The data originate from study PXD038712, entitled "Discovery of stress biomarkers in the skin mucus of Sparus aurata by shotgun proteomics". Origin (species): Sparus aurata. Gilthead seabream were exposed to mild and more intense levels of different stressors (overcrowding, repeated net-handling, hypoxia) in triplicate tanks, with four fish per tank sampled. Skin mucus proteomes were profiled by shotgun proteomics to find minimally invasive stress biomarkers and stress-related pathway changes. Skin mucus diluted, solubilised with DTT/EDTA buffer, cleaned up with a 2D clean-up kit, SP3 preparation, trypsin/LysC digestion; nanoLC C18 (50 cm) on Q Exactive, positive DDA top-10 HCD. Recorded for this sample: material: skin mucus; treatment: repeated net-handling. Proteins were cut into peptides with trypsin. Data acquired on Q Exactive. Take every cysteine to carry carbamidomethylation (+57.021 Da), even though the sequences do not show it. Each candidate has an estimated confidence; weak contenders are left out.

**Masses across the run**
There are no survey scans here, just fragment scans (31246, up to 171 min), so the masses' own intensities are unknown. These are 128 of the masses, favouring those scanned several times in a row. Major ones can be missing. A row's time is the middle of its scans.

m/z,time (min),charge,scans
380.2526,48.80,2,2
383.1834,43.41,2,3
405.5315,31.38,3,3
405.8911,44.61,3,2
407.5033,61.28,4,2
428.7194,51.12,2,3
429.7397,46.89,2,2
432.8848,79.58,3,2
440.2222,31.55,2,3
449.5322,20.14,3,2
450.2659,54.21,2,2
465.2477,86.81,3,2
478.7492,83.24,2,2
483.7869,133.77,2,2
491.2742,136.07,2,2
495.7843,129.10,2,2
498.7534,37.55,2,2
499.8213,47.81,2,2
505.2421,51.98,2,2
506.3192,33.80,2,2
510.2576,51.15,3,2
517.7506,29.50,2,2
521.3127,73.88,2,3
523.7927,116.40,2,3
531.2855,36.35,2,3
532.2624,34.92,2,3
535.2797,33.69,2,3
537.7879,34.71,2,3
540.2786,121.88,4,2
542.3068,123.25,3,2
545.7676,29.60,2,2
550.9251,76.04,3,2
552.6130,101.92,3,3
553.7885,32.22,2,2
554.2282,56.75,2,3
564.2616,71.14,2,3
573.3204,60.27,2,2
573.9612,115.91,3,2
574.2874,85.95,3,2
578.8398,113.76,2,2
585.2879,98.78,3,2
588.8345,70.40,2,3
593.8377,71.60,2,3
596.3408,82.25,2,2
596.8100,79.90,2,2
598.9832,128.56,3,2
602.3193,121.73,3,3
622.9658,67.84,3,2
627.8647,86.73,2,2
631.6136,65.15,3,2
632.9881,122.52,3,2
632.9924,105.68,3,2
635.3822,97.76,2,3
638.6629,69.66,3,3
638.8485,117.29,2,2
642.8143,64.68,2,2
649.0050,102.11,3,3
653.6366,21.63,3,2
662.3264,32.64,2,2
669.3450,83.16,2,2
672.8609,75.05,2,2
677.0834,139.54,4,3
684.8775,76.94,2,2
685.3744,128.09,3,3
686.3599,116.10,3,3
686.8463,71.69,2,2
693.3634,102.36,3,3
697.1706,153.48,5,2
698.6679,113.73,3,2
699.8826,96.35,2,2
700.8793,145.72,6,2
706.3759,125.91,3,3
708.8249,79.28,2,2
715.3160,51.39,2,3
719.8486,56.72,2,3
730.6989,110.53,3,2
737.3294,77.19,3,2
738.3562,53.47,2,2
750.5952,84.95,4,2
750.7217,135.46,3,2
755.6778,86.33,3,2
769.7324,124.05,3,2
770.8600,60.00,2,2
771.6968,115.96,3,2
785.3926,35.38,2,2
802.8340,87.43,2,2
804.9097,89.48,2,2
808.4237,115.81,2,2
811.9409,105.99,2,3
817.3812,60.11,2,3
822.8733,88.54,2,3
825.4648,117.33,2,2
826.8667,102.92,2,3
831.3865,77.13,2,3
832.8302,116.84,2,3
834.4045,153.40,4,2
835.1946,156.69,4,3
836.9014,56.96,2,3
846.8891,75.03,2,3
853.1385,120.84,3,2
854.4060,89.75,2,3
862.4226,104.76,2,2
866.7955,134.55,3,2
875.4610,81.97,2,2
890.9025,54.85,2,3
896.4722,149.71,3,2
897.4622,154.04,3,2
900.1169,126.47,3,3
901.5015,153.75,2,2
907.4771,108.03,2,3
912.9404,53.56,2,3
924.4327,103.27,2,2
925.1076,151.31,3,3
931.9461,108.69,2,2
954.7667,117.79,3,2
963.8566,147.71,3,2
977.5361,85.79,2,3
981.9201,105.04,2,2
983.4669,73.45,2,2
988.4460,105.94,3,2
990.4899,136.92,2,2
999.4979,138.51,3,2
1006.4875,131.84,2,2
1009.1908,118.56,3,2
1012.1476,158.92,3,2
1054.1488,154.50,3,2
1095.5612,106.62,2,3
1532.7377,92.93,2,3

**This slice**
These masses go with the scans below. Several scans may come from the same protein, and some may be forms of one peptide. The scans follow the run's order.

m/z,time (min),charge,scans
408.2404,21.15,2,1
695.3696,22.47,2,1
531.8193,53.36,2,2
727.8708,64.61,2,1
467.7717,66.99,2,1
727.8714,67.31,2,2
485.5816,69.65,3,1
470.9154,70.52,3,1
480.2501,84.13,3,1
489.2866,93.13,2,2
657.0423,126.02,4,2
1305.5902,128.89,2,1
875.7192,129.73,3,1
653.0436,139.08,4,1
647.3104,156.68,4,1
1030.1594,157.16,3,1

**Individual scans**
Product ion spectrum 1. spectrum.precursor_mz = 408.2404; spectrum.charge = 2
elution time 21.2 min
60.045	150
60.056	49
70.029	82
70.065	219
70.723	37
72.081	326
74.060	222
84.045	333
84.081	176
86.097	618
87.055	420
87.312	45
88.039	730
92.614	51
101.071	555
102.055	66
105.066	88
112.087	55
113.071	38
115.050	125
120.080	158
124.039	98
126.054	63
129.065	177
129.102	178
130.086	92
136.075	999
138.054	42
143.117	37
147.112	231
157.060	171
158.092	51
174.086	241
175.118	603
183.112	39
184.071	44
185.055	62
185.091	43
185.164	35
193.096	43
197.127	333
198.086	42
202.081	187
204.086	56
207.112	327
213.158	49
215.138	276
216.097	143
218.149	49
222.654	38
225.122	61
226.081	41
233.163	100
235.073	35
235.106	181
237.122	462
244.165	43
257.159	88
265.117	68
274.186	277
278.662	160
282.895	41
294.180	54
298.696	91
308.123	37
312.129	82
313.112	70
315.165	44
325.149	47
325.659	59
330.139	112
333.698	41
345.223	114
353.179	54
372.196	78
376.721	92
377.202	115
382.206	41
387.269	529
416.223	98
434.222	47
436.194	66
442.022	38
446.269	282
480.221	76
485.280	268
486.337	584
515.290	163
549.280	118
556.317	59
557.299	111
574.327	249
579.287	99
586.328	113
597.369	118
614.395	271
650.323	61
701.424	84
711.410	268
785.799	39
Top candidate: NSQVIVR
Posterior probability: 0.99
From: a variant or close relative of Complement C1q-like protein 4 (LOC115589657, A0A671W0Q7)
Marked peaks: 60.045 -> imm(S), 72.081 -> imm(V), 84.045 -> imm(Q-NH3), 86.097 -> imm(L/I), 87.055 -> a1, 101.071 -> imm(Q), 112.087 -> imm(R-NH3), 158.092 -> y1-NH3, 174.086 -> a2, 175.118 -> y1, 184.071 -> b2-H2O, 185.055 -> b2-NH3, 202.081 -> b2, 257.159 -> y2-NH3, 274.186 -> y2, 312.129 -> b3-H2O, 313.112 -> b3-NH3, 315.165 -> int. SQV, 330.139 -> b3, 387.269 -> y3, 486.337 -> y4, 597.369 -> y5-NH3, 614.395 -> y5, 701.424 -> y6

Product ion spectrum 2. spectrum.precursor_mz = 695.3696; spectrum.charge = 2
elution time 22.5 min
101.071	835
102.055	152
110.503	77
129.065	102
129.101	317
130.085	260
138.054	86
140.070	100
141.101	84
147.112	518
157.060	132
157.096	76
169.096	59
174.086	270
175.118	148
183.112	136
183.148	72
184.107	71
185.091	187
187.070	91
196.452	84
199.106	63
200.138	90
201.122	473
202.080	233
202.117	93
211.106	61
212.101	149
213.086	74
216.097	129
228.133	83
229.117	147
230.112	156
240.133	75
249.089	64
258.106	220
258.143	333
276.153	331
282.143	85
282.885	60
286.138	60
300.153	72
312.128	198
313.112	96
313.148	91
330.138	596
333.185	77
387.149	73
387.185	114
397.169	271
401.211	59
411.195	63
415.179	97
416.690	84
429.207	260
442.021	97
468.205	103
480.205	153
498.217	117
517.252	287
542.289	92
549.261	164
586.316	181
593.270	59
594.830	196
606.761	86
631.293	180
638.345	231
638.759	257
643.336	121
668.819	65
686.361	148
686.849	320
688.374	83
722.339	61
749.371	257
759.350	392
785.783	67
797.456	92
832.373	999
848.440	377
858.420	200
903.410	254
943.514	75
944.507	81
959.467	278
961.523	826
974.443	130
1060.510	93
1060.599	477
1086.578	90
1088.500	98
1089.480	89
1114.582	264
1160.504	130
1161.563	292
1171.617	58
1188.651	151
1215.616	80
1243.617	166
Relative to scan 1, the neutral mass is about 574.26 Da heavier. Shared peaks include scan 1's b2 and b3. Shifted by that mass: scan 1's y1 to 749.371 (y6 here), y2 to 848.440 (y7 here), y3 to 961.523 (y8 here), y4 to 1060.599 (y9 here), y5 to 1188.651 (y10 here).
Top candidate: NSQVIVRTSEEK
Posterior probability: 0.99
From: a variant or close relative of Complement C1q-like protein 4 (LOC115589657, A0A671W0Q7)
Marked peaks: 101.071 -> imm(Q), 102.055 -> imm(E), 129.101 -> y1-H2O, 130.085 -> y1-NH3, 147.112 -> y1, 174.086 -> a2, 200.138 -> int. QV-CO, 202.080 -> b2, 216.097 -> int. SQ, 228.133 -> int. QV, 258.143 -> y2-H2O, 276.153 -> y2, 312.128 -> b3-H2O, 313.112 -> b3-NH3, 330.138 -> b3, 387.185 -> y3-H2O, 401.211 -> a4, 411.195 -> b4-H2O, 429.207 -> b4, 542.289 -> b5, 586.316 -> y10-NH3++, 593.270 -> y5, 594.830 -> y10++, 638.345 -> y11++, 686.361 -> p-H2O++, 686.849 -> p-NH3++, 749.371 -> y6, 797.456 -> b7, 848.440 -> y7, 943.514 -> y8-H2O, 961.523 -> y8, 1060.599 -> y9, 1086.578 -> a10, 1114.582 -> b10, 1171.617 -> y10-NH3, 1188.651 -> y10, 1215.616 -> a11, 1243.617 -> b11

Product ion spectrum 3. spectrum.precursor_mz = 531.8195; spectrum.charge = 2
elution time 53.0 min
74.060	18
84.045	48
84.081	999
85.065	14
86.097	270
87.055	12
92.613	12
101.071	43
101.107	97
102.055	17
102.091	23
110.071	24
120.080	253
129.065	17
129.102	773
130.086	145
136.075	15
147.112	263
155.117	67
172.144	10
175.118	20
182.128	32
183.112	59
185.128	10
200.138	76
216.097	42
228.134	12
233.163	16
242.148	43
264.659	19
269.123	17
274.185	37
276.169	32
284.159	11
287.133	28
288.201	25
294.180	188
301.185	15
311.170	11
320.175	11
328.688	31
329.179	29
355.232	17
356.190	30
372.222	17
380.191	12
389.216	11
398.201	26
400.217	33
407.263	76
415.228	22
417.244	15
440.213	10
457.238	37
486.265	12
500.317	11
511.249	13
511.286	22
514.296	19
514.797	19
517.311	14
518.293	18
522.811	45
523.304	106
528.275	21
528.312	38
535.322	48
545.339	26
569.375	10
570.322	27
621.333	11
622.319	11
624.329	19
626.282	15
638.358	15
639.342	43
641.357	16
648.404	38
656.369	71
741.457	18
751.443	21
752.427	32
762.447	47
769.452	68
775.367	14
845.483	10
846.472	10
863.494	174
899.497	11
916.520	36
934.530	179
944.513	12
Top candidate: KATNLQLFK
Posterior probability: 0.99
From: a variant or close relative of Complement C1q-like protein 4 (LOC115589657, A0A671W0Q7)
Marked peaks: 74.060 -> imm(T), 84.045 -> imm(Q-NH3), 84.081 -> imm(K-NH3), 86.097 -> imm(L/I), 87.055 -> imm(N), 101.071 -> imm(Q), 101.107 -> a1, 120.080 -> imm(F), 129.102 -> y1-H2O, 130.086 -> y1-NH3, 147.112 -> y1, 172.144 -> a2, 182.128 -> b2-H2O, 183.112 -> b2-NH3, 200.138 -> b2, 216.097 -> int. TN, 228.134 -> int. NL, 242.148 -> int. LQ, 264.659 -> b5++, 269.123 -> int. ATN-H2O, 276.169 -> y2-H2O, 284.159 -> b3-NH3, 287.133 -> int. ATN, 294.180 -> y2, 301.185 -> b3, 311.170 -> int. TNL-H2O, 320.175 -> b6-NH3++, 328.688 -> b6++, 329.179 -> int. TNL, 355.232 -> int. LQL, 356.190 -> int. NLQ, 389.216 -> int. QLF, 398.201 -> b4-NH3, 400.217 -> int. ATNL, 407.263 -> y3, 415.228 -> b4, 457.238 -> int. TNLQ, 500.317 -> a5, 511.286 -> b5-NH3, 517.311 -> y4-H2O, 518.293 -> y4-NH3, 522.811 -> p-H2O++, 523.304 -> p-NH3++, 528.312 -> b5, 535.322 -> y4, 638.358 -> b6-H2O, 639.342 -> b6-NH3, 648.404 -> y5, 656.369 -> b6, 741.457 -> a7, 751.443 -> b7-H2O, 752.427 -> b7-NH3, 762.447 -> y6, 769.452 -> b7, 845.483 -> y7-H2O, 846.472 -> y7-NH3, 863.494 -> y7, 899.497 -> b8-NH3, 916.520 -> b8, 934.530 -> y8

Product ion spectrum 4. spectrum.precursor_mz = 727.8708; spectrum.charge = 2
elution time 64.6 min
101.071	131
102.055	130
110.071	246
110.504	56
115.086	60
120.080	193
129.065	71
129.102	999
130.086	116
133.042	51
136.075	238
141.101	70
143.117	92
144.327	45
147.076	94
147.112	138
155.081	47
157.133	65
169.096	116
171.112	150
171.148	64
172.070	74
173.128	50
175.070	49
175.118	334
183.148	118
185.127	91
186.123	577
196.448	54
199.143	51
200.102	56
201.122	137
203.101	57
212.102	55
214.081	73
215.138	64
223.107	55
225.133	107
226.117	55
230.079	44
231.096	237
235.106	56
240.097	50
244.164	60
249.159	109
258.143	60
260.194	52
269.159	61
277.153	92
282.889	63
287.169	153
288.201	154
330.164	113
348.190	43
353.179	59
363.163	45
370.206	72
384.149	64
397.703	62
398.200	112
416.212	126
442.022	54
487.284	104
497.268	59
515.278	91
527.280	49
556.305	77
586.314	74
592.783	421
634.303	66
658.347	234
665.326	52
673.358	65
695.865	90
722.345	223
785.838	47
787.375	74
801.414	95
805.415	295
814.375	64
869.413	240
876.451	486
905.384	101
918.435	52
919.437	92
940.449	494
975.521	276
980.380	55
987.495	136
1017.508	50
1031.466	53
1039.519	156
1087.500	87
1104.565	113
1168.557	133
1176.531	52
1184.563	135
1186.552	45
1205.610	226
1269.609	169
Top candidate: GKTEVAFGTM[Oxidation]LER
Posterior probability: 0.99
From: a variant or close relative of Complement C1q-like protein 4 (LOC115589657, A0A671W0Q7)
Marked peaks: 102.055 -> imm(E), 120.080 -> imm(F), 169.096 -> b2-NH3, 175.118 -> y1, 186.123 -> b2, 269.159 -> b3-H2O, 287.169 -> b3, 330.164 -> int. TEV, 398.200 -> b4-H2O, 416.212 -> b4, 487.284 -> a5, 497.268 -> b5-H2O, 515.278 -> b5, 586.314 -> b6, 658.347 -> y6-CH4SO, 665.326 -> y5, 695.865 -> p-CH4SO++, 722.345 -> y6, 805.415 -> y7-CH4SO, 869.413 -> y7, 876.451 -> y8-CH4SO, 940.449 -> y8, 975.521 -> y9-CH4SO, 1039.519 -> y9, 1104.565 -> y10-CH4SO, 1168.557 -> y10, 1205.610 -> y11-CH4SO, 1269.609 -> y11

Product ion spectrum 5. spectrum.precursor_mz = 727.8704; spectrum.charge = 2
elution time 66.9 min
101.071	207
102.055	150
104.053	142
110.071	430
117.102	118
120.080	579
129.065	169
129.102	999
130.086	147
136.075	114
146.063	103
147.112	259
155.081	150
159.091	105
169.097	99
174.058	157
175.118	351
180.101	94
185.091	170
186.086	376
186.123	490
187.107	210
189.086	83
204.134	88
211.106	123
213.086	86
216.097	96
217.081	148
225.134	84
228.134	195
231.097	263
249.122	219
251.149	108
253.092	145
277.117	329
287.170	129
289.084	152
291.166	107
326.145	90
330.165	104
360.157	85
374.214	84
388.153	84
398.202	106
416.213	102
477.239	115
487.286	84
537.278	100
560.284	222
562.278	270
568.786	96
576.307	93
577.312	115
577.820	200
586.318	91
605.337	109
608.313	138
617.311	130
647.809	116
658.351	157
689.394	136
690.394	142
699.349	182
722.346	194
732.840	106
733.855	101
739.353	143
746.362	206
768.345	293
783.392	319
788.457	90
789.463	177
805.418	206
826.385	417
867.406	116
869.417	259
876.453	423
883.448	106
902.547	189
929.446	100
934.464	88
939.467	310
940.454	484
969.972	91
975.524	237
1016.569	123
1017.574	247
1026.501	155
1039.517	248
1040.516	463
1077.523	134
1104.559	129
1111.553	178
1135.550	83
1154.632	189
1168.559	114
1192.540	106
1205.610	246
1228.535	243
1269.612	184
The same precursor as scan 4, but 2 min later. Recurring here: that scan's b6, y1, y6, y7, y8, y9, y10 and y11.
Top candidate: GKTEVAFGTM[Oxidation]LER
Posterior probability: 0.99
From: a variant or close relative of Complement C1q-like protein 4 (LOC115589657, A0A671W0Q7)
Marked peaks: 102.055 -> imm(E), 104.053 -> imm(M), 120.080 -> imm(F), 169.097 -> b2-NH3, 175.118 -> y1, 186.123 -> b2, 287.170 -> b3, 330.165 -> int. TEV, 398.202 -> b4-H2O, 416.213 -> b4, 586.318 -> b6, 658.351 -> y6-CH4SO, 699.349 -> y12++, 722.346 -> y6, 805.418 -> y7-CH4SO, 869.417 -> y7, 876.453 -> y8-CH4SO, 940.454 -> y8, 975.524 -> y9-CH4SO, 1039.517 -> y9, 1104.559 -> y10-CH4SO, 1168.559 -> y10, 1205.610 -> y11-CH4SO, 1269.612 -> y11
Likely interfering peptide: GQIHDIVLVGGSTR/2 at m/z 726.40, with 186.086 -> b2, 477.239 -> y5, 576.307 -> y6, 689.394 -> y7, 788.457 -> y8, 1016.569 -> y10

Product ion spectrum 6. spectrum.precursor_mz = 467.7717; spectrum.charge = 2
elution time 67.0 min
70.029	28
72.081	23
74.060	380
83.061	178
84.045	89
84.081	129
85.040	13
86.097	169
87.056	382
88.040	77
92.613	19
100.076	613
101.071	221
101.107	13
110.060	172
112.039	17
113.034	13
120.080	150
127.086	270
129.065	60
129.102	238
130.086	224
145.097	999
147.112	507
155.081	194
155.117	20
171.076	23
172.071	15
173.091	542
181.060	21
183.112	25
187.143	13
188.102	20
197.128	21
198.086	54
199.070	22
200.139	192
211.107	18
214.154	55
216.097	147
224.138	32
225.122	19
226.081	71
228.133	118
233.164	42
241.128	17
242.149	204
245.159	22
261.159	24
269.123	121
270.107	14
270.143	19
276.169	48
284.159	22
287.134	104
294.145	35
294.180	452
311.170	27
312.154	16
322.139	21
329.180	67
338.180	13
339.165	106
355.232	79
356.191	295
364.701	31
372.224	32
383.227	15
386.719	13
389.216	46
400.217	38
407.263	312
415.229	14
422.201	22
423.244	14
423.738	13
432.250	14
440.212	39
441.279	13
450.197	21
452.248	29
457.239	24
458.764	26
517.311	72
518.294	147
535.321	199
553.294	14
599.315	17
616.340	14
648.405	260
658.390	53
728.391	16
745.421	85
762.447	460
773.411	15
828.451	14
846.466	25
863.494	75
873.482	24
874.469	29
Relative to scan 3, the neutral mass is about 128.10 Da lighter. Shared peaks include that scan's y1, y2, y3, y4, y5, y6 and y7. Moved by the same mass: that scan's b3 to 173.091 (b2 here), b4 to 287.134 (b3 here), b5 to 400.217 (b4 here).
Top candidate: ATNLQLFK
Posterior probability: 0.99
From: a variant or close relative of Complement C1q-like protein 4 (LOC115589657, A0A671W0Q7)
Marked peaks: 74.060 -> imm(T), 84.045 -> imm(Q-NH3), 84.081 -> imm(K-NH3), 86.097 -> imm(L/I), 87.056 -> imm(N), 101.071 -> imm(Q), 101.107 -> imm(K), 120.080 -> imm(F), 129.102 -> y1-H2O, 130.086 -> y1-NH3, 145.097 -> a2, 147.112 -> y1, 155.081 -> b2-H2O, 173.091 -> b2, 188.102 -> int. TN-CO, 198.086 -> int. TN-H2O, 200.139 -> int. NL-CO, 214.154 -> int. LQ-CO, 216.097 -> int. TN, 228.133 -> int. NL, 233.164 -> int. LF-CO, 242.149 -> int. LQ, 261.159 -> int. LF, 269.123 -> b3-H2O, 270.107 -> b3-NH3, 276.169 -> y2-H2O, 287.134 -> b3, 294.180 -> y2, 311.170 -> int. TNL-H2O, 329.180 -> int. TNL, 355.232 -> int. LQL, 356.191 -> int. NLQ, 372.224 -> a4, 389.216 -> int. QLF, 400.217 -> b4, 407.263 -> y3, 423.244 -> y7-H2O++, 423.738 -> y7-NH3++, 432.250 -> y7++, 457.239 -> int. TNLQ, 458.764 -> p-H2O++, 517.311 -> y4-H2O, 518.294 -> y4-NH3, 535.321 -> y4, 648.405 -> y5, 745.421 -> y6-NH3, 762.447 -> y6, 846.466 -> y7-NH3, 863.494 -> y7

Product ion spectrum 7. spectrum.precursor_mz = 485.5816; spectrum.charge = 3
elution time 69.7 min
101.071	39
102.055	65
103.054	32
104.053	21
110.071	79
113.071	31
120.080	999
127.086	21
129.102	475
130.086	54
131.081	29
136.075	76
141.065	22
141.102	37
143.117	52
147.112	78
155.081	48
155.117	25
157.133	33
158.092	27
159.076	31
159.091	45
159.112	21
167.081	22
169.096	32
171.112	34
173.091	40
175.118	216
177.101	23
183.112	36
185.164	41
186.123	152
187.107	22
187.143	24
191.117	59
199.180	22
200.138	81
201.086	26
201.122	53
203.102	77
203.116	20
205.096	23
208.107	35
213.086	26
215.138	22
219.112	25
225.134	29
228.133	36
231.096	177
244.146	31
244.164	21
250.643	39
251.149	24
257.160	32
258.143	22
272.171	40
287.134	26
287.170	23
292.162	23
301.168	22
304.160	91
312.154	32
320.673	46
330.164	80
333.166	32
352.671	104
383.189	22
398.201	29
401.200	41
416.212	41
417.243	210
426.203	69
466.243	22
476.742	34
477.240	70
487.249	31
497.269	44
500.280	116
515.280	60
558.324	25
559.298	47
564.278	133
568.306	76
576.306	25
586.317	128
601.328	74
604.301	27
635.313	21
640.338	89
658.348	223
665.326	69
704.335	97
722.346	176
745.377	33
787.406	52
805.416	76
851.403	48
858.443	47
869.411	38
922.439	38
Same neutral mass as scan 5, at another charge, but 3 min later. Recurring here: scan 5's b2, b3, b4, b6, y1, y6 and y7.
Top candidate: GKTEVAFGTM[Oxidation]LER
Posterior probability: 0.99
From: a variant or close relative of Complement C1q-like protein 4 (LOC115589657, A0A671W0Q7)
Marked peaks: 102.055 -> imm(E), 104.053 -> imm(M), 120.080 -> imm(F), 131.081 -> int. GT-CO, 141.065 -> int. GT-H2O, 143.117 -> int. VA-CO, 158.092 -> y1-NH3, 159.076 -> int. GT, 169.096 -> b2-NH3, 171.112 -> int. VA, 175.118 -> y1, 177.101 -> int. FG-CO, 186.123 -> b2, 191.117 -> int. AF-CO, 203.102 -> int. TE-CO, 205.096 -> int. FG, 213.086 -> int. TE-H2O, 219.112 -> int. AF, 231.096 -> int. TE, 258.143 -> b5++, 287.134 -> y2-NH3, 287.170 -> b3, 301.168 -> y5-CH4SO++, 304.160 -> y2, 312.154 -> int. TEV-H2O, 330.164 -> int. TEV, 333.166 -> y5++, 352.671 -> y6-H2O++, 398.201 -> b4-H2O, 401.200 -> int. TEVA, 416.212 -> b4, 417.243 -> y3, 426.203 -> y7-H2O++, 497.269 -> b5-H2O, 500.280 -> y4-CH4SO, 515.280 -> b5, 558.324 -> a6, 564.278 -> y4, 568.306 -> b6-H2O, 586.317 -> b6, 601.328 -> y5-CH4SO, 635.313 -> y11++, 658.348 -> y6-CH4SO, 665.326 -> y5, 704.335 -> y6-H2O, 722.346 -> y6, 805.416 -> y7-CH4SO, 851.403 -> y7-H2O, 869.411 -> y7, 922.439 -> y8-H2O

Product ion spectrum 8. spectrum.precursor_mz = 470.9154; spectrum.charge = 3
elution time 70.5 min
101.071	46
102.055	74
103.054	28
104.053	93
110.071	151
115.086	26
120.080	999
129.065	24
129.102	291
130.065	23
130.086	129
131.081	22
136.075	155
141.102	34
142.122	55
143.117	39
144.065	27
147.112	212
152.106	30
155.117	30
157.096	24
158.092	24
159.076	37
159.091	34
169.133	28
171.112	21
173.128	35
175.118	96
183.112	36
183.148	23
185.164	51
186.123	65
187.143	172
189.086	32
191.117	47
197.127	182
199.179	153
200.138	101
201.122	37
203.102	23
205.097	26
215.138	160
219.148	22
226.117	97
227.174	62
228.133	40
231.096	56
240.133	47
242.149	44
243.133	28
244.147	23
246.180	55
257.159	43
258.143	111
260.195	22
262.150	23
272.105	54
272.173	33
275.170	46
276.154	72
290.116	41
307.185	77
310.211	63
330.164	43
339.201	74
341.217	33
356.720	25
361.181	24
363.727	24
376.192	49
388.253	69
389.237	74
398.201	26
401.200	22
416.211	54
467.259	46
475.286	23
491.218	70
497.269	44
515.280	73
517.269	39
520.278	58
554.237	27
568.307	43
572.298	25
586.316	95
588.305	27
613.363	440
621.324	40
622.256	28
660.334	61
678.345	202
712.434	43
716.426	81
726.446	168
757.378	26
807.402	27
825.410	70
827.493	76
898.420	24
Top candidate: GKTEVAFGTMLEK
Posterior probability: 0.99
From: a variant or close relative of Complement C1q-like protein 4 (LOC115589657, A0A671W0Q7)
Marked peaks: 102.055 -> imm(E), 104.053 -> imm(M), 120.080 -> imm(F), 129.102 -> y1-H2O, 130.086 -> y1-NH3, 147.112 -> y1, 186.123 -> b2, 258.143 -> b5++, 272.105 -> int. GTM-H2O, 276.154 -> y2, 290.116 -> int. GTM, 330.164 -> int. TEV, 389.237 -> y3, 398.201 -> b4-H2O, 401.200 -> int. TEVA, 416.211 -> b4, 497.269 -> b5-H2O, 515.280 -> b5, 520.278 -> y4, 568.307 -> b6-H2O, 586.316 -> b6, 621.324 -> y5, 660.334 -> y6-H2O, 678.345 -> y6, 807.402 -> y7-H2O, 825.410 -> y7

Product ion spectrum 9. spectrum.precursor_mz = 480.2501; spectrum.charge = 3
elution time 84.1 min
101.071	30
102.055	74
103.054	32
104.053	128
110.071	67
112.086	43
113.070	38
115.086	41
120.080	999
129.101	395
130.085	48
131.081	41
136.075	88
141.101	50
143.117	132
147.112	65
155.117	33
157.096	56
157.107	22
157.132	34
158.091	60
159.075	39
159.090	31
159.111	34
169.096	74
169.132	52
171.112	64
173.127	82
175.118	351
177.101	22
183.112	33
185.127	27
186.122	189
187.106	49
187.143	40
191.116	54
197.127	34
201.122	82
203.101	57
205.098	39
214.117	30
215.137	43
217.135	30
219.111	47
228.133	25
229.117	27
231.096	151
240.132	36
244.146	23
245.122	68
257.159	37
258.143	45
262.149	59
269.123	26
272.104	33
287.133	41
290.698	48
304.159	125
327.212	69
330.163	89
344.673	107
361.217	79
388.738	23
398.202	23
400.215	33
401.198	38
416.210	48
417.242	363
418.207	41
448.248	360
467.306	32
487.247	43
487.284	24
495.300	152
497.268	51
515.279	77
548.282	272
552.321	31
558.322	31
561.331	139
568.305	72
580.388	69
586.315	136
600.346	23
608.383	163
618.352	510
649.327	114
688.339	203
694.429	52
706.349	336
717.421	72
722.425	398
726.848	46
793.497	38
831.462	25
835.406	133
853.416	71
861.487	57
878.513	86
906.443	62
Compared with scan 7, this peptide measures about 15.99 Da lighter. The peaks in common include scan 7's b2, b4, b5, b5++, b6, y1, y2 and y3. Shifted by that mass: scan 7's y4 to 548.282, y5 to 649.327, y6 to 706.349, y7 to 853.416.
Top candidate: GKTEVAFGTMLER
Posterior probability: 0.99
From: a variant or close relative of Complement C1q-like protein 4 (LOC115589657, A0A671W0Q7)
Marked peaks: 102.055 -> imm(E), 104.053 -> imm(M), 112.086 -> imm(R-NH3), 120.080 -> imm(F), 131.081 -> int. GT-CO, 143.117 -> int. VA-CO, 157.107 -> y1-H2O, 158.091 -> y1-NH3, 159.075 -> int. GT, 169.096 -> b2-NH3, 171.112 -> int. VA, 175.118 -> y1, 186.122 -> b2, 191.116 -> int. AF-CO, 201.122 -> int. EV-CO, 203.101 -> int. TE-CO, 219.111 -> int. AF, 229.117 -> int. EV, 231.096 -> int. TE, 258.143 -> b5++, 287.133 -> y2-NH3, 304.159 -> y2, 330.163 -> int. TEV, 344.673 -> y6-H2O++, 398.202 -> b4-H2O, 400.215 -> y3-NH3, 401.198 -> int. TEVA, 416.210 -> b4, 417.242 -> y3, 418.207 -> y7-H2O++, 487.284 -> a5, 497.268 -> b5-H2O, 515.279 -> b5, 548.282 -> y4, 558.322 -> a6, 568.305 -> b6-H2O, 586.315 -> b6, 649.327 -> y5, 688.339 -> y6-H2O, 706.349 -> y6, 835.406 -> y7-H2O, 853.416 -> y7, 906.443 -> y8-H2O

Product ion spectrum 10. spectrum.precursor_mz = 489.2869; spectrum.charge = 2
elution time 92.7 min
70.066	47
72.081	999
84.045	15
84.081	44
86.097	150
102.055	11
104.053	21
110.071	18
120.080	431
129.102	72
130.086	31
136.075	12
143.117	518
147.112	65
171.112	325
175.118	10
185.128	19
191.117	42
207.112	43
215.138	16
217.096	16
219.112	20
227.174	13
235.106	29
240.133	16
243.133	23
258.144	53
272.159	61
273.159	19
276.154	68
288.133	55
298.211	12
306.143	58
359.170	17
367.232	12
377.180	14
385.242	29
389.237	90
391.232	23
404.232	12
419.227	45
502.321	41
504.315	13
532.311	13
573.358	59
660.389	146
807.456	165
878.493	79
Top candidate: VAFSALIEK
Posterior probability: 0.99
From: a variant or close relative of Complement C1q-like protein 4 (LOC115589657, A0A671W0Q7)
Marked peaks: 72.081 -> imm(V), 84.045 -> imm(E-H2O), 84.081 -> imm(K-NH3), 86.097 -> imm(L/I), 102.055 -> imm(E), 120.080 -> imm(F), 129.102 -> y1-H2O, 130.086 -> y1-NH3, 143.117 -> a2, 147.112 -> y1, 171.112 -> b2, 185.128 -> int. AL, 191.117 -> int. AF-CO, 207.112 -> int. FS-CO, 215.138 -> int. IE-CO, 217.096 -> int. FS-H2O, 219.112 -> int. AF, 227.174 -> int. LI, 235.106 -> int. FS, 243.133 -> int. IE, 258.144 -> y2-H2O, 272.159 -> int. SAL, 276.154 -> y2, 288.133 -> int. AFS-H2O, 298.211 -> int. ALI, 306.143 -> int. AFS, 377.180 -> int. AFSA, 385.242 -> int. SALI, 389.237 -> y3, 404.232 -> y7++, 419.227 -> int. FSAL, 502.321 -> y4, 573.358 -> y5, 660.389 -> y6, 807.456 -> y7, 878.493 -> y8

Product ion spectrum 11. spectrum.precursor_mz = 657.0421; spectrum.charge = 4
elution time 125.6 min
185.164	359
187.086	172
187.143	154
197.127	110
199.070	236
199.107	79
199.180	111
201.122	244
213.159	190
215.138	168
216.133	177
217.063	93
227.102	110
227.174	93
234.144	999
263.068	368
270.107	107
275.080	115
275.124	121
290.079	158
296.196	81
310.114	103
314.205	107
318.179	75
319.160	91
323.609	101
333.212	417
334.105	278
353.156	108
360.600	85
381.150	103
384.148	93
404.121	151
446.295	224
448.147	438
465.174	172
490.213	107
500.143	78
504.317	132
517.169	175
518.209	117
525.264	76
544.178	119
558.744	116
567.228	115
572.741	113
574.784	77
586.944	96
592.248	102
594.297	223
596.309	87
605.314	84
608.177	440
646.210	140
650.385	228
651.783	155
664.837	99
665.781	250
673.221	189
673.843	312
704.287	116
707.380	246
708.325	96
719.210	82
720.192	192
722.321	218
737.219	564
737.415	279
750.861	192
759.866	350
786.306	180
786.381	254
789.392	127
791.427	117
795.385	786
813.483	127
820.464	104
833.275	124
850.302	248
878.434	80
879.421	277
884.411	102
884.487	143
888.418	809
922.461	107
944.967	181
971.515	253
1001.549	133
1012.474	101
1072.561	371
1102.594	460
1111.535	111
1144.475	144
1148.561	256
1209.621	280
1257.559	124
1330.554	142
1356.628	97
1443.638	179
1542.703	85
Top candidate: M[Oxidation]DANCEIWAGDHHTSFSGFLVSK
Posterior probability: 0.99
From: a variant or close relative of Complement C1q-like protein 4 (LOC115589657, A0A671W0Q7)
Marked peaks: 185.164 -> int. LV-CO, 199.070 -> b2-CH4SO, 213.159 -> int. LV, 215.138 -> y4-NH3++, 216.133 -> y2-H2O, 234.144 -> y2, 263.068 -> b2, 270.107 -> b3-CH4SO, 275.080 -> int. NC, 275.124 -> int. HH, 290.079 -> int. CE, 310.114 -> int. GDH, 318.179 -> int. GFL, 333.212 -> y3, 334.105 -> b3, 381.150 -> int. AGDH, 384.148 -> b4-CH4SO, 404.121 -> int. NCE, 446.295 -> y4, 448.147 -> b4, 544.178 -> b5-CH4SO, 596.309 -> y11-H2O++, 605.314 -> y11++, 608.177 -> b5, 650.385 -> y6, 664.837 -> y12-H2O++, 673.221 -> b6-CH4SO, 673.843 -> y12++, 719.210 -> b6-H2O, 720.192 -> b6-NH3, 737.219 -> b6, 737.415 -> y7, 750.861 -> y14-H2O++, 759.866 -> y14++, 786.306 -> b7-CH4SO, 786.381 -> y15-H2O++, 795.385 -> y15++, 833.275 -> b7-NH3, 850.302 -> b7, 879.421 -> y16-H2O++, 884.487 -> y8, 888.418 -> y16++, 944.967 -> y17++, 971.515 -> y9, 1072.561 -> y10, 1209.621 -> y11

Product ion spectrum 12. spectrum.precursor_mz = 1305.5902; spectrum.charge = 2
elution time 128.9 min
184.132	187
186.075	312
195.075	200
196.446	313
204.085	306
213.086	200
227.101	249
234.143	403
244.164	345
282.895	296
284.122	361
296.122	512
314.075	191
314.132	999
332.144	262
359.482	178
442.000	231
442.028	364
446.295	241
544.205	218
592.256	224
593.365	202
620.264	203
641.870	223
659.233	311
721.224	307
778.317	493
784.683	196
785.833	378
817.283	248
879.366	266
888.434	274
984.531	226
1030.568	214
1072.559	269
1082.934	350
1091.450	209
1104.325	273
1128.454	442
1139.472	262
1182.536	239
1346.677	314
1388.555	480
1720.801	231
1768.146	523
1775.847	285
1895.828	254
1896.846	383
Top candidate: MDANCEIWAGDHHTSFSGFLVSK at M+1
Posterior probability: 0.85
From: a variant or close relative of Complement C1q-like protein 4 (LOC115589657, A0A671W0Q7)
Marked peaks: 234.143 -> y2, 446.295 -> y4, 593.365 -> y5, 721.224 -> b6, 817.283 -> b7-NH3, 888.434 -> y16++, 1072.559 -> y10, 1346.677 -> y12, 1775.847 -> y16

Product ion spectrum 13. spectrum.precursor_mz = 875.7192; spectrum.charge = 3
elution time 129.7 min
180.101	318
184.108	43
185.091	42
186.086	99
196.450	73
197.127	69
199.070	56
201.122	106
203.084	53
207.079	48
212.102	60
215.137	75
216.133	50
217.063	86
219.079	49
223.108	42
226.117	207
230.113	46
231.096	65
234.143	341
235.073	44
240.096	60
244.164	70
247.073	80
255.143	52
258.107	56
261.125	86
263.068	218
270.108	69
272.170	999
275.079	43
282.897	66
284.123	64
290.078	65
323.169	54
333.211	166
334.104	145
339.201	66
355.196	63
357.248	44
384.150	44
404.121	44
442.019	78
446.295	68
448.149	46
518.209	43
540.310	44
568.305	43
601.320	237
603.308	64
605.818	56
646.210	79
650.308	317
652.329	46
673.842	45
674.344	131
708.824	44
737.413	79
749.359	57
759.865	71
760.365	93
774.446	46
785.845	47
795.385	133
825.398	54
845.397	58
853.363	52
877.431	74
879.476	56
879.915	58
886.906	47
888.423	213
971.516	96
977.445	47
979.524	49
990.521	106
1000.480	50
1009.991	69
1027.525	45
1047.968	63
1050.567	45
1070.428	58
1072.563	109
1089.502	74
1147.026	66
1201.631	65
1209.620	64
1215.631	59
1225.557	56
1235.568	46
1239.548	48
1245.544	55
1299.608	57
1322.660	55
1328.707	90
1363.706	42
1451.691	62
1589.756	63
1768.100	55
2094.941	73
The same neutral mass as scan 11, in a different charge state, but 4 min later. Recurring here: that scan's y7, y9, y10, y11, y12++, y14++, y15++ and y16++.
Top candidate: M[Oxidation]DANCEIWAGDHHTSFSGFLVSK
Posterior probability: 0.99
From: a variant or close relative of Complement C1q-like protein 4 (LOC115589657, A0A671W0Q7)
Marked peaks: 199.070 -> b2-CH4SO, 215.137 -> y4-NH3++, 216.133 -> y2-H2O, 234.143 -> y2, 235.073 -> a2, 263.068 -> b2, 270.108 -> b3-CH4SO, 333.211 -> y3, 334.104 -> b3, 384.150 -> b4-CH4SO, 404.121 -> int. NCE, 446.295 -> y4, 448.149 -> b4, 673.842 -> y12++, 737.413 -> y7, 759.865 -> y14++, 760.365 -> y14++ isotope, 795.385 -> y15++, 879.915 -> y16-NH3++, 888.423 -> y16++, 971.516 -> y9, 1000.480 -> y18-H2O++, 1072.563 -> y10, 1089.502 -> y19++, 1209.620 -> y11, 1239.548 -> y22++, 1589.756 -> y15

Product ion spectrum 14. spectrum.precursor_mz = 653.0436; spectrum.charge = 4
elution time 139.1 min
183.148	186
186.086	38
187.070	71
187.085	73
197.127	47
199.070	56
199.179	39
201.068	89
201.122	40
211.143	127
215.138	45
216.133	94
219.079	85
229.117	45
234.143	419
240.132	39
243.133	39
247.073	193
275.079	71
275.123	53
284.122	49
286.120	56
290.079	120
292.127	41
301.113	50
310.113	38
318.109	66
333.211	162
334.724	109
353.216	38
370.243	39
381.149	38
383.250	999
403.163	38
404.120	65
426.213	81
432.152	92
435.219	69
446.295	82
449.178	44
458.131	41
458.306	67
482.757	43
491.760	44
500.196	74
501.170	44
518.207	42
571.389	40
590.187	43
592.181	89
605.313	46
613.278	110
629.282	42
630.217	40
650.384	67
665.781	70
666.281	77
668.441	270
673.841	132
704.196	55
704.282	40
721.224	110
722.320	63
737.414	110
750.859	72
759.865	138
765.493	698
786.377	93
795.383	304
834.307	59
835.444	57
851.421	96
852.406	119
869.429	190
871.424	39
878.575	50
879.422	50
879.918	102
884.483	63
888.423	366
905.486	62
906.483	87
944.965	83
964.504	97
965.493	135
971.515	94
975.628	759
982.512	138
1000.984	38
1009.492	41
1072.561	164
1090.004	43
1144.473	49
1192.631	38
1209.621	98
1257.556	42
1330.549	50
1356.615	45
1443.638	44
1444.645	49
Against scan 13, the neutral mass is about 15.99 Da lighter. Shared peaks include scan 13's y7, y9, y10, y11, y12++, y14++, y15++ and y16++. Moved by the same mass: scan 13's b2 to 247.073, b3 to 318.109, b4 to 432.152.
Top candidate: MDANCEIWAGDHHTSFSGFLVSK
Posterior probability: 0.99
From: a variant or close relative of Complement C1q-like protein 4 (LOC115589657, A0A671W0Q7)
Marked peaks: 215.138 -> y4-NH3++, 216.133 -> y2-H2O, 219.079 -> a2, 234.143 -> y2, 247.073 -> b2, 292.127 -> int. FSG, 301.113 -> int. DAN, 310.113 -> int. GDH, 318.109 -> b3, 333.211 -> y3, 381.149 -> int. AGDH, 403.163 -> int. CEI, 404.120 -> int. NCE, 432.152 -> b4, 446.295 -> y4, 592.181 -> b5, 605.313 -> y11++, 650.384 -> y6, 673.841 -> y12++, 704.196 -> b6-NH3, 721.224 -> b6, 737.414 -> y7, 750.859 -> y14-H2O++, 759.865 -> y14++, 786.377 -> y15-H2O++, 795.383 -> y15++, 834.307 -> b7, 879.422 -> y16-H2O++, 879.918 -> y16-NH3++, 884.483 -> y8, 888.423 -> y16++, 944.965 -> y17++, 971.515 -> y9, 1009.492 -> y18++, 1072.561 -> y10, 1209.621 -> y11

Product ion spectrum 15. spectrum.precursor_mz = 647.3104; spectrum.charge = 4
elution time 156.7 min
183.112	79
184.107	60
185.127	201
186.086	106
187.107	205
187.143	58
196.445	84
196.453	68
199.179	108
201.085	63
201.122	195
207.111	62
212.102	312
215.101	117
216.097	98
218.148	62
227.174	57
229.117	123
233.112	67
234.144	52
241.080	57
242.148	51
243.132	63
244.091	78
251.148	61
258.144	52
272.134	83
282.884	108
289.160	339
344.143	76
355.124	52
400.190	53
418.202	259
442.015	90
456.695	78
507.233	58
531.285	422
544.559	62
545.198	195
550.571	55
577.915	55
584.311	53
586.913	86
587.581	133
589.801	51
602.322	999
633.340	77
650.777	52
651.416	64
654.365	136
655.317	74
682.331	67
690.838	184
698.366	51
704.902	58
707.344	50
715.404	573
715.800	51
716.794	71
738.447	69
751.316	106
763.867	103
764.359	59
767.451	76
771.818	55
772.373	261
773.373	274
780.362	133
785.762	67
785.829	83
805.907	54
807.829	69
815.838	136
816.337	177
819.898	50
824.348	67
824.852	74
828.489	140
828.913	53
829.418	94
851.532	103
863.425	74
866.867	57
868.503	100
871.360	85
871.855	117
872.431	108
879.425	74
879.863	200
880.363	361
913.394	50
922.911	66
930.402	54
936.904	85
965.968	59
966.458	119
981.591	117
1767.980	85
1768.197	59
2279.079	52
Top candidate: SNM[Oxidation]SDLGQSLYAM[Oxidation]AEQLIALENR
Posterior probability: 0.90
From: a variant or close relative of Complement C1q-like protein 4 (LOC115589657, A0A671W0Q7)
Marked peaks: 272.134 -> y2-NH3, 289.160 -> y2, 400.190 -> y3-H2O, 418.202 -> y3, 531.285 -> y4, 584.311 -> y5-H2O, 602.322 -> y5, 715.404 -> y6, 828.489 -> y7

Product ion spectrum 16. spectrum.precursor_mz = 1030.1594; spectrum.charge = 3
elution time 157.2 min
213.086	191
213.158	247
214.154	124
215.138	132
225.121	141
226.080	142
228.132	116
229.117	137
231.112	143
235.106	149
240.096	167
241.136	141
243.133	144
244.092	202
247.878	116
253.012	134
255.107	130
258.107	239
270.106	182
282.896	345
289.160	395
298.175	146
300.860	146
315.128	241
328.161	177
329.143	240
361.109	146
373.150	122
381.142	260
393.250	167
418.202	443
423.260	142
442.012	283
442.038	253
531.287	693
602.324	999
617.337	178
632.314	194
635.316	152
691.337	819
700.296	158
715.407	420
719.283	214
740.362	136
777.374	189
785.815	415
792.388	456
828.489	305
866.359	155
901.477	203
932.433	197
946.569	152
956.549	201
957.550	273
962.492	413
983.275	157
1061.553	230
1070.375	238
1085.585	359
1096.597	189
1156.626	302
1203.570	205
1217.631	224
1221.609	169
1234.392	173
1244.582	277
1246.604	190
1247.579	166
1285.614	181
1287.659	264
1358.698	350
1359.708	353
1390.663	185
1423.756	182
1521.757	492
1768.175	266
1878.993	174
Against scan 15, the neutral mass is about 502.24 Da heavier. The peaks in common include scan 15's y2, y3, y4, y5, y6 and y7.
Top candidate: MSTSKSNMSDLGQSLYAMAEQLIALENR
Posterior probability: 0.90
From: a variant or close relative of Complement C1q-like protein 4 (LOC115589657, A0A671W0Q7)
Marked peaks: 289.160 -> y2, 329.143 -> int. AEQ, 418.202 -> y3, 531.287 -> y4, 602.324 -> y5, 715.407 -> y6, 828.489 -> y7, 956.549 -> y8, 1085.585 -> y9, 1156.626 -> y10, 1287.659 -> y11, 1358.698 -> y12, 1359.708 -> y12 isotope, 1521.757 -> y13

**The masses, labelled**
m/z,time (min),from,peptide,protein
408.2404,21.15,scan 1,NSQVIVR,a variant or close relative of Complement C1q-like protein 4 (A0A671W0Q7)
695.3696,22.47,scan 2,NSQVIVRTSEEK,a variant or close relative of Complement C1q-like protein 4 (A0A671W0Q7)
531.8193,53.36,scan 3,KATNLQLFK,a variant or close relative of Complement C1q-like protein 4 (A0A671W0Q7)
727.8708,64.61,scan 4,GKTEVAFGTM[Oxidation]LER,a variant or close relative of Complement C1q-like protein 4 (A0A671W0Q7)
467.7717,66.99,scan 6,ATNLQLFK,a variant or close relative of Complement C1q-like protein 4 (A0A671W0Q7)
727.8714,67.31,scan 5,GKTEVAFGTM[Oxidation]LER,a variant or close relative of Complement C1q-like protein 4 (A0A671W0Q7)
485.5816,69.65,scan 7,GKTEVAFGTM[Oxidation]LER,a variant or close relative of Complement C1q-like protein 4 (A0A671W0Q7)
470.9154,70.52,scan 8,GKTEVAFGTMLEK,a variant or close relative of Complement C1q-like protein 4 (A0A671W0Q7)
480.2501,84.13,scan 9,GKTEVAFGTMLER,a variant or close relative of Complement C1q-like protein 4 (A0A671W0Q7)
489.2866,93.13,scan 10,VAFSALIEK,a variant or close relative of Complement C1q-like protein 4 (A0A671W0Q7)
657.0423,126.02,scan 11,M[Oxidation]DANCEIWAGDHHTSFSGFLVSK,a variant or close relative of Complement C1q-like protein 4 (A0A671W0Q7)
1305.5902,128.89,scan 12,MDANCEIWAGDHHTSFSGFLVSK at M+1,a variant or close relative of Complement C1q-like protein 4 (A0A671W0Q7)
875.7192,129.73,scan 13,M[Oxidation]DANCEIWAGDHHTSFSGFLVSK,a variant or close relative of Complement C1q-like protein 4 (A0A671W0Q7)
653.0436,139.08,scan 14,MDANCEIWAGDHHTSFSGFLVSK,a variant or close relative of Complement C1q-like protein 4 (A0A671W0Q7)
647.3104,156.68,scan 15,SNM[Oxidation]SDLGQSLYAM[Oxidation]AEQLIALENR,a variant or close relative of Complement C1q-like protein 4 (A0A671W0Q7)
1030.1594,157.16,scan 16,MSTSKSNMSDLGQSLYAMAEQLIALENR,a variant or close relative of Complement C1q-like protein 4 (A0A671W0Q7)

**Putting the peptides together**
- Scans 1, 2, 3, 4, 5, 6, 7, 8, 9, 10, 11, 12, 13, 14, 15 and 16: 10 peptides of Complement C1q-like protein 4 (LOC115589657, A0A671W0Q7) or of its close relatives.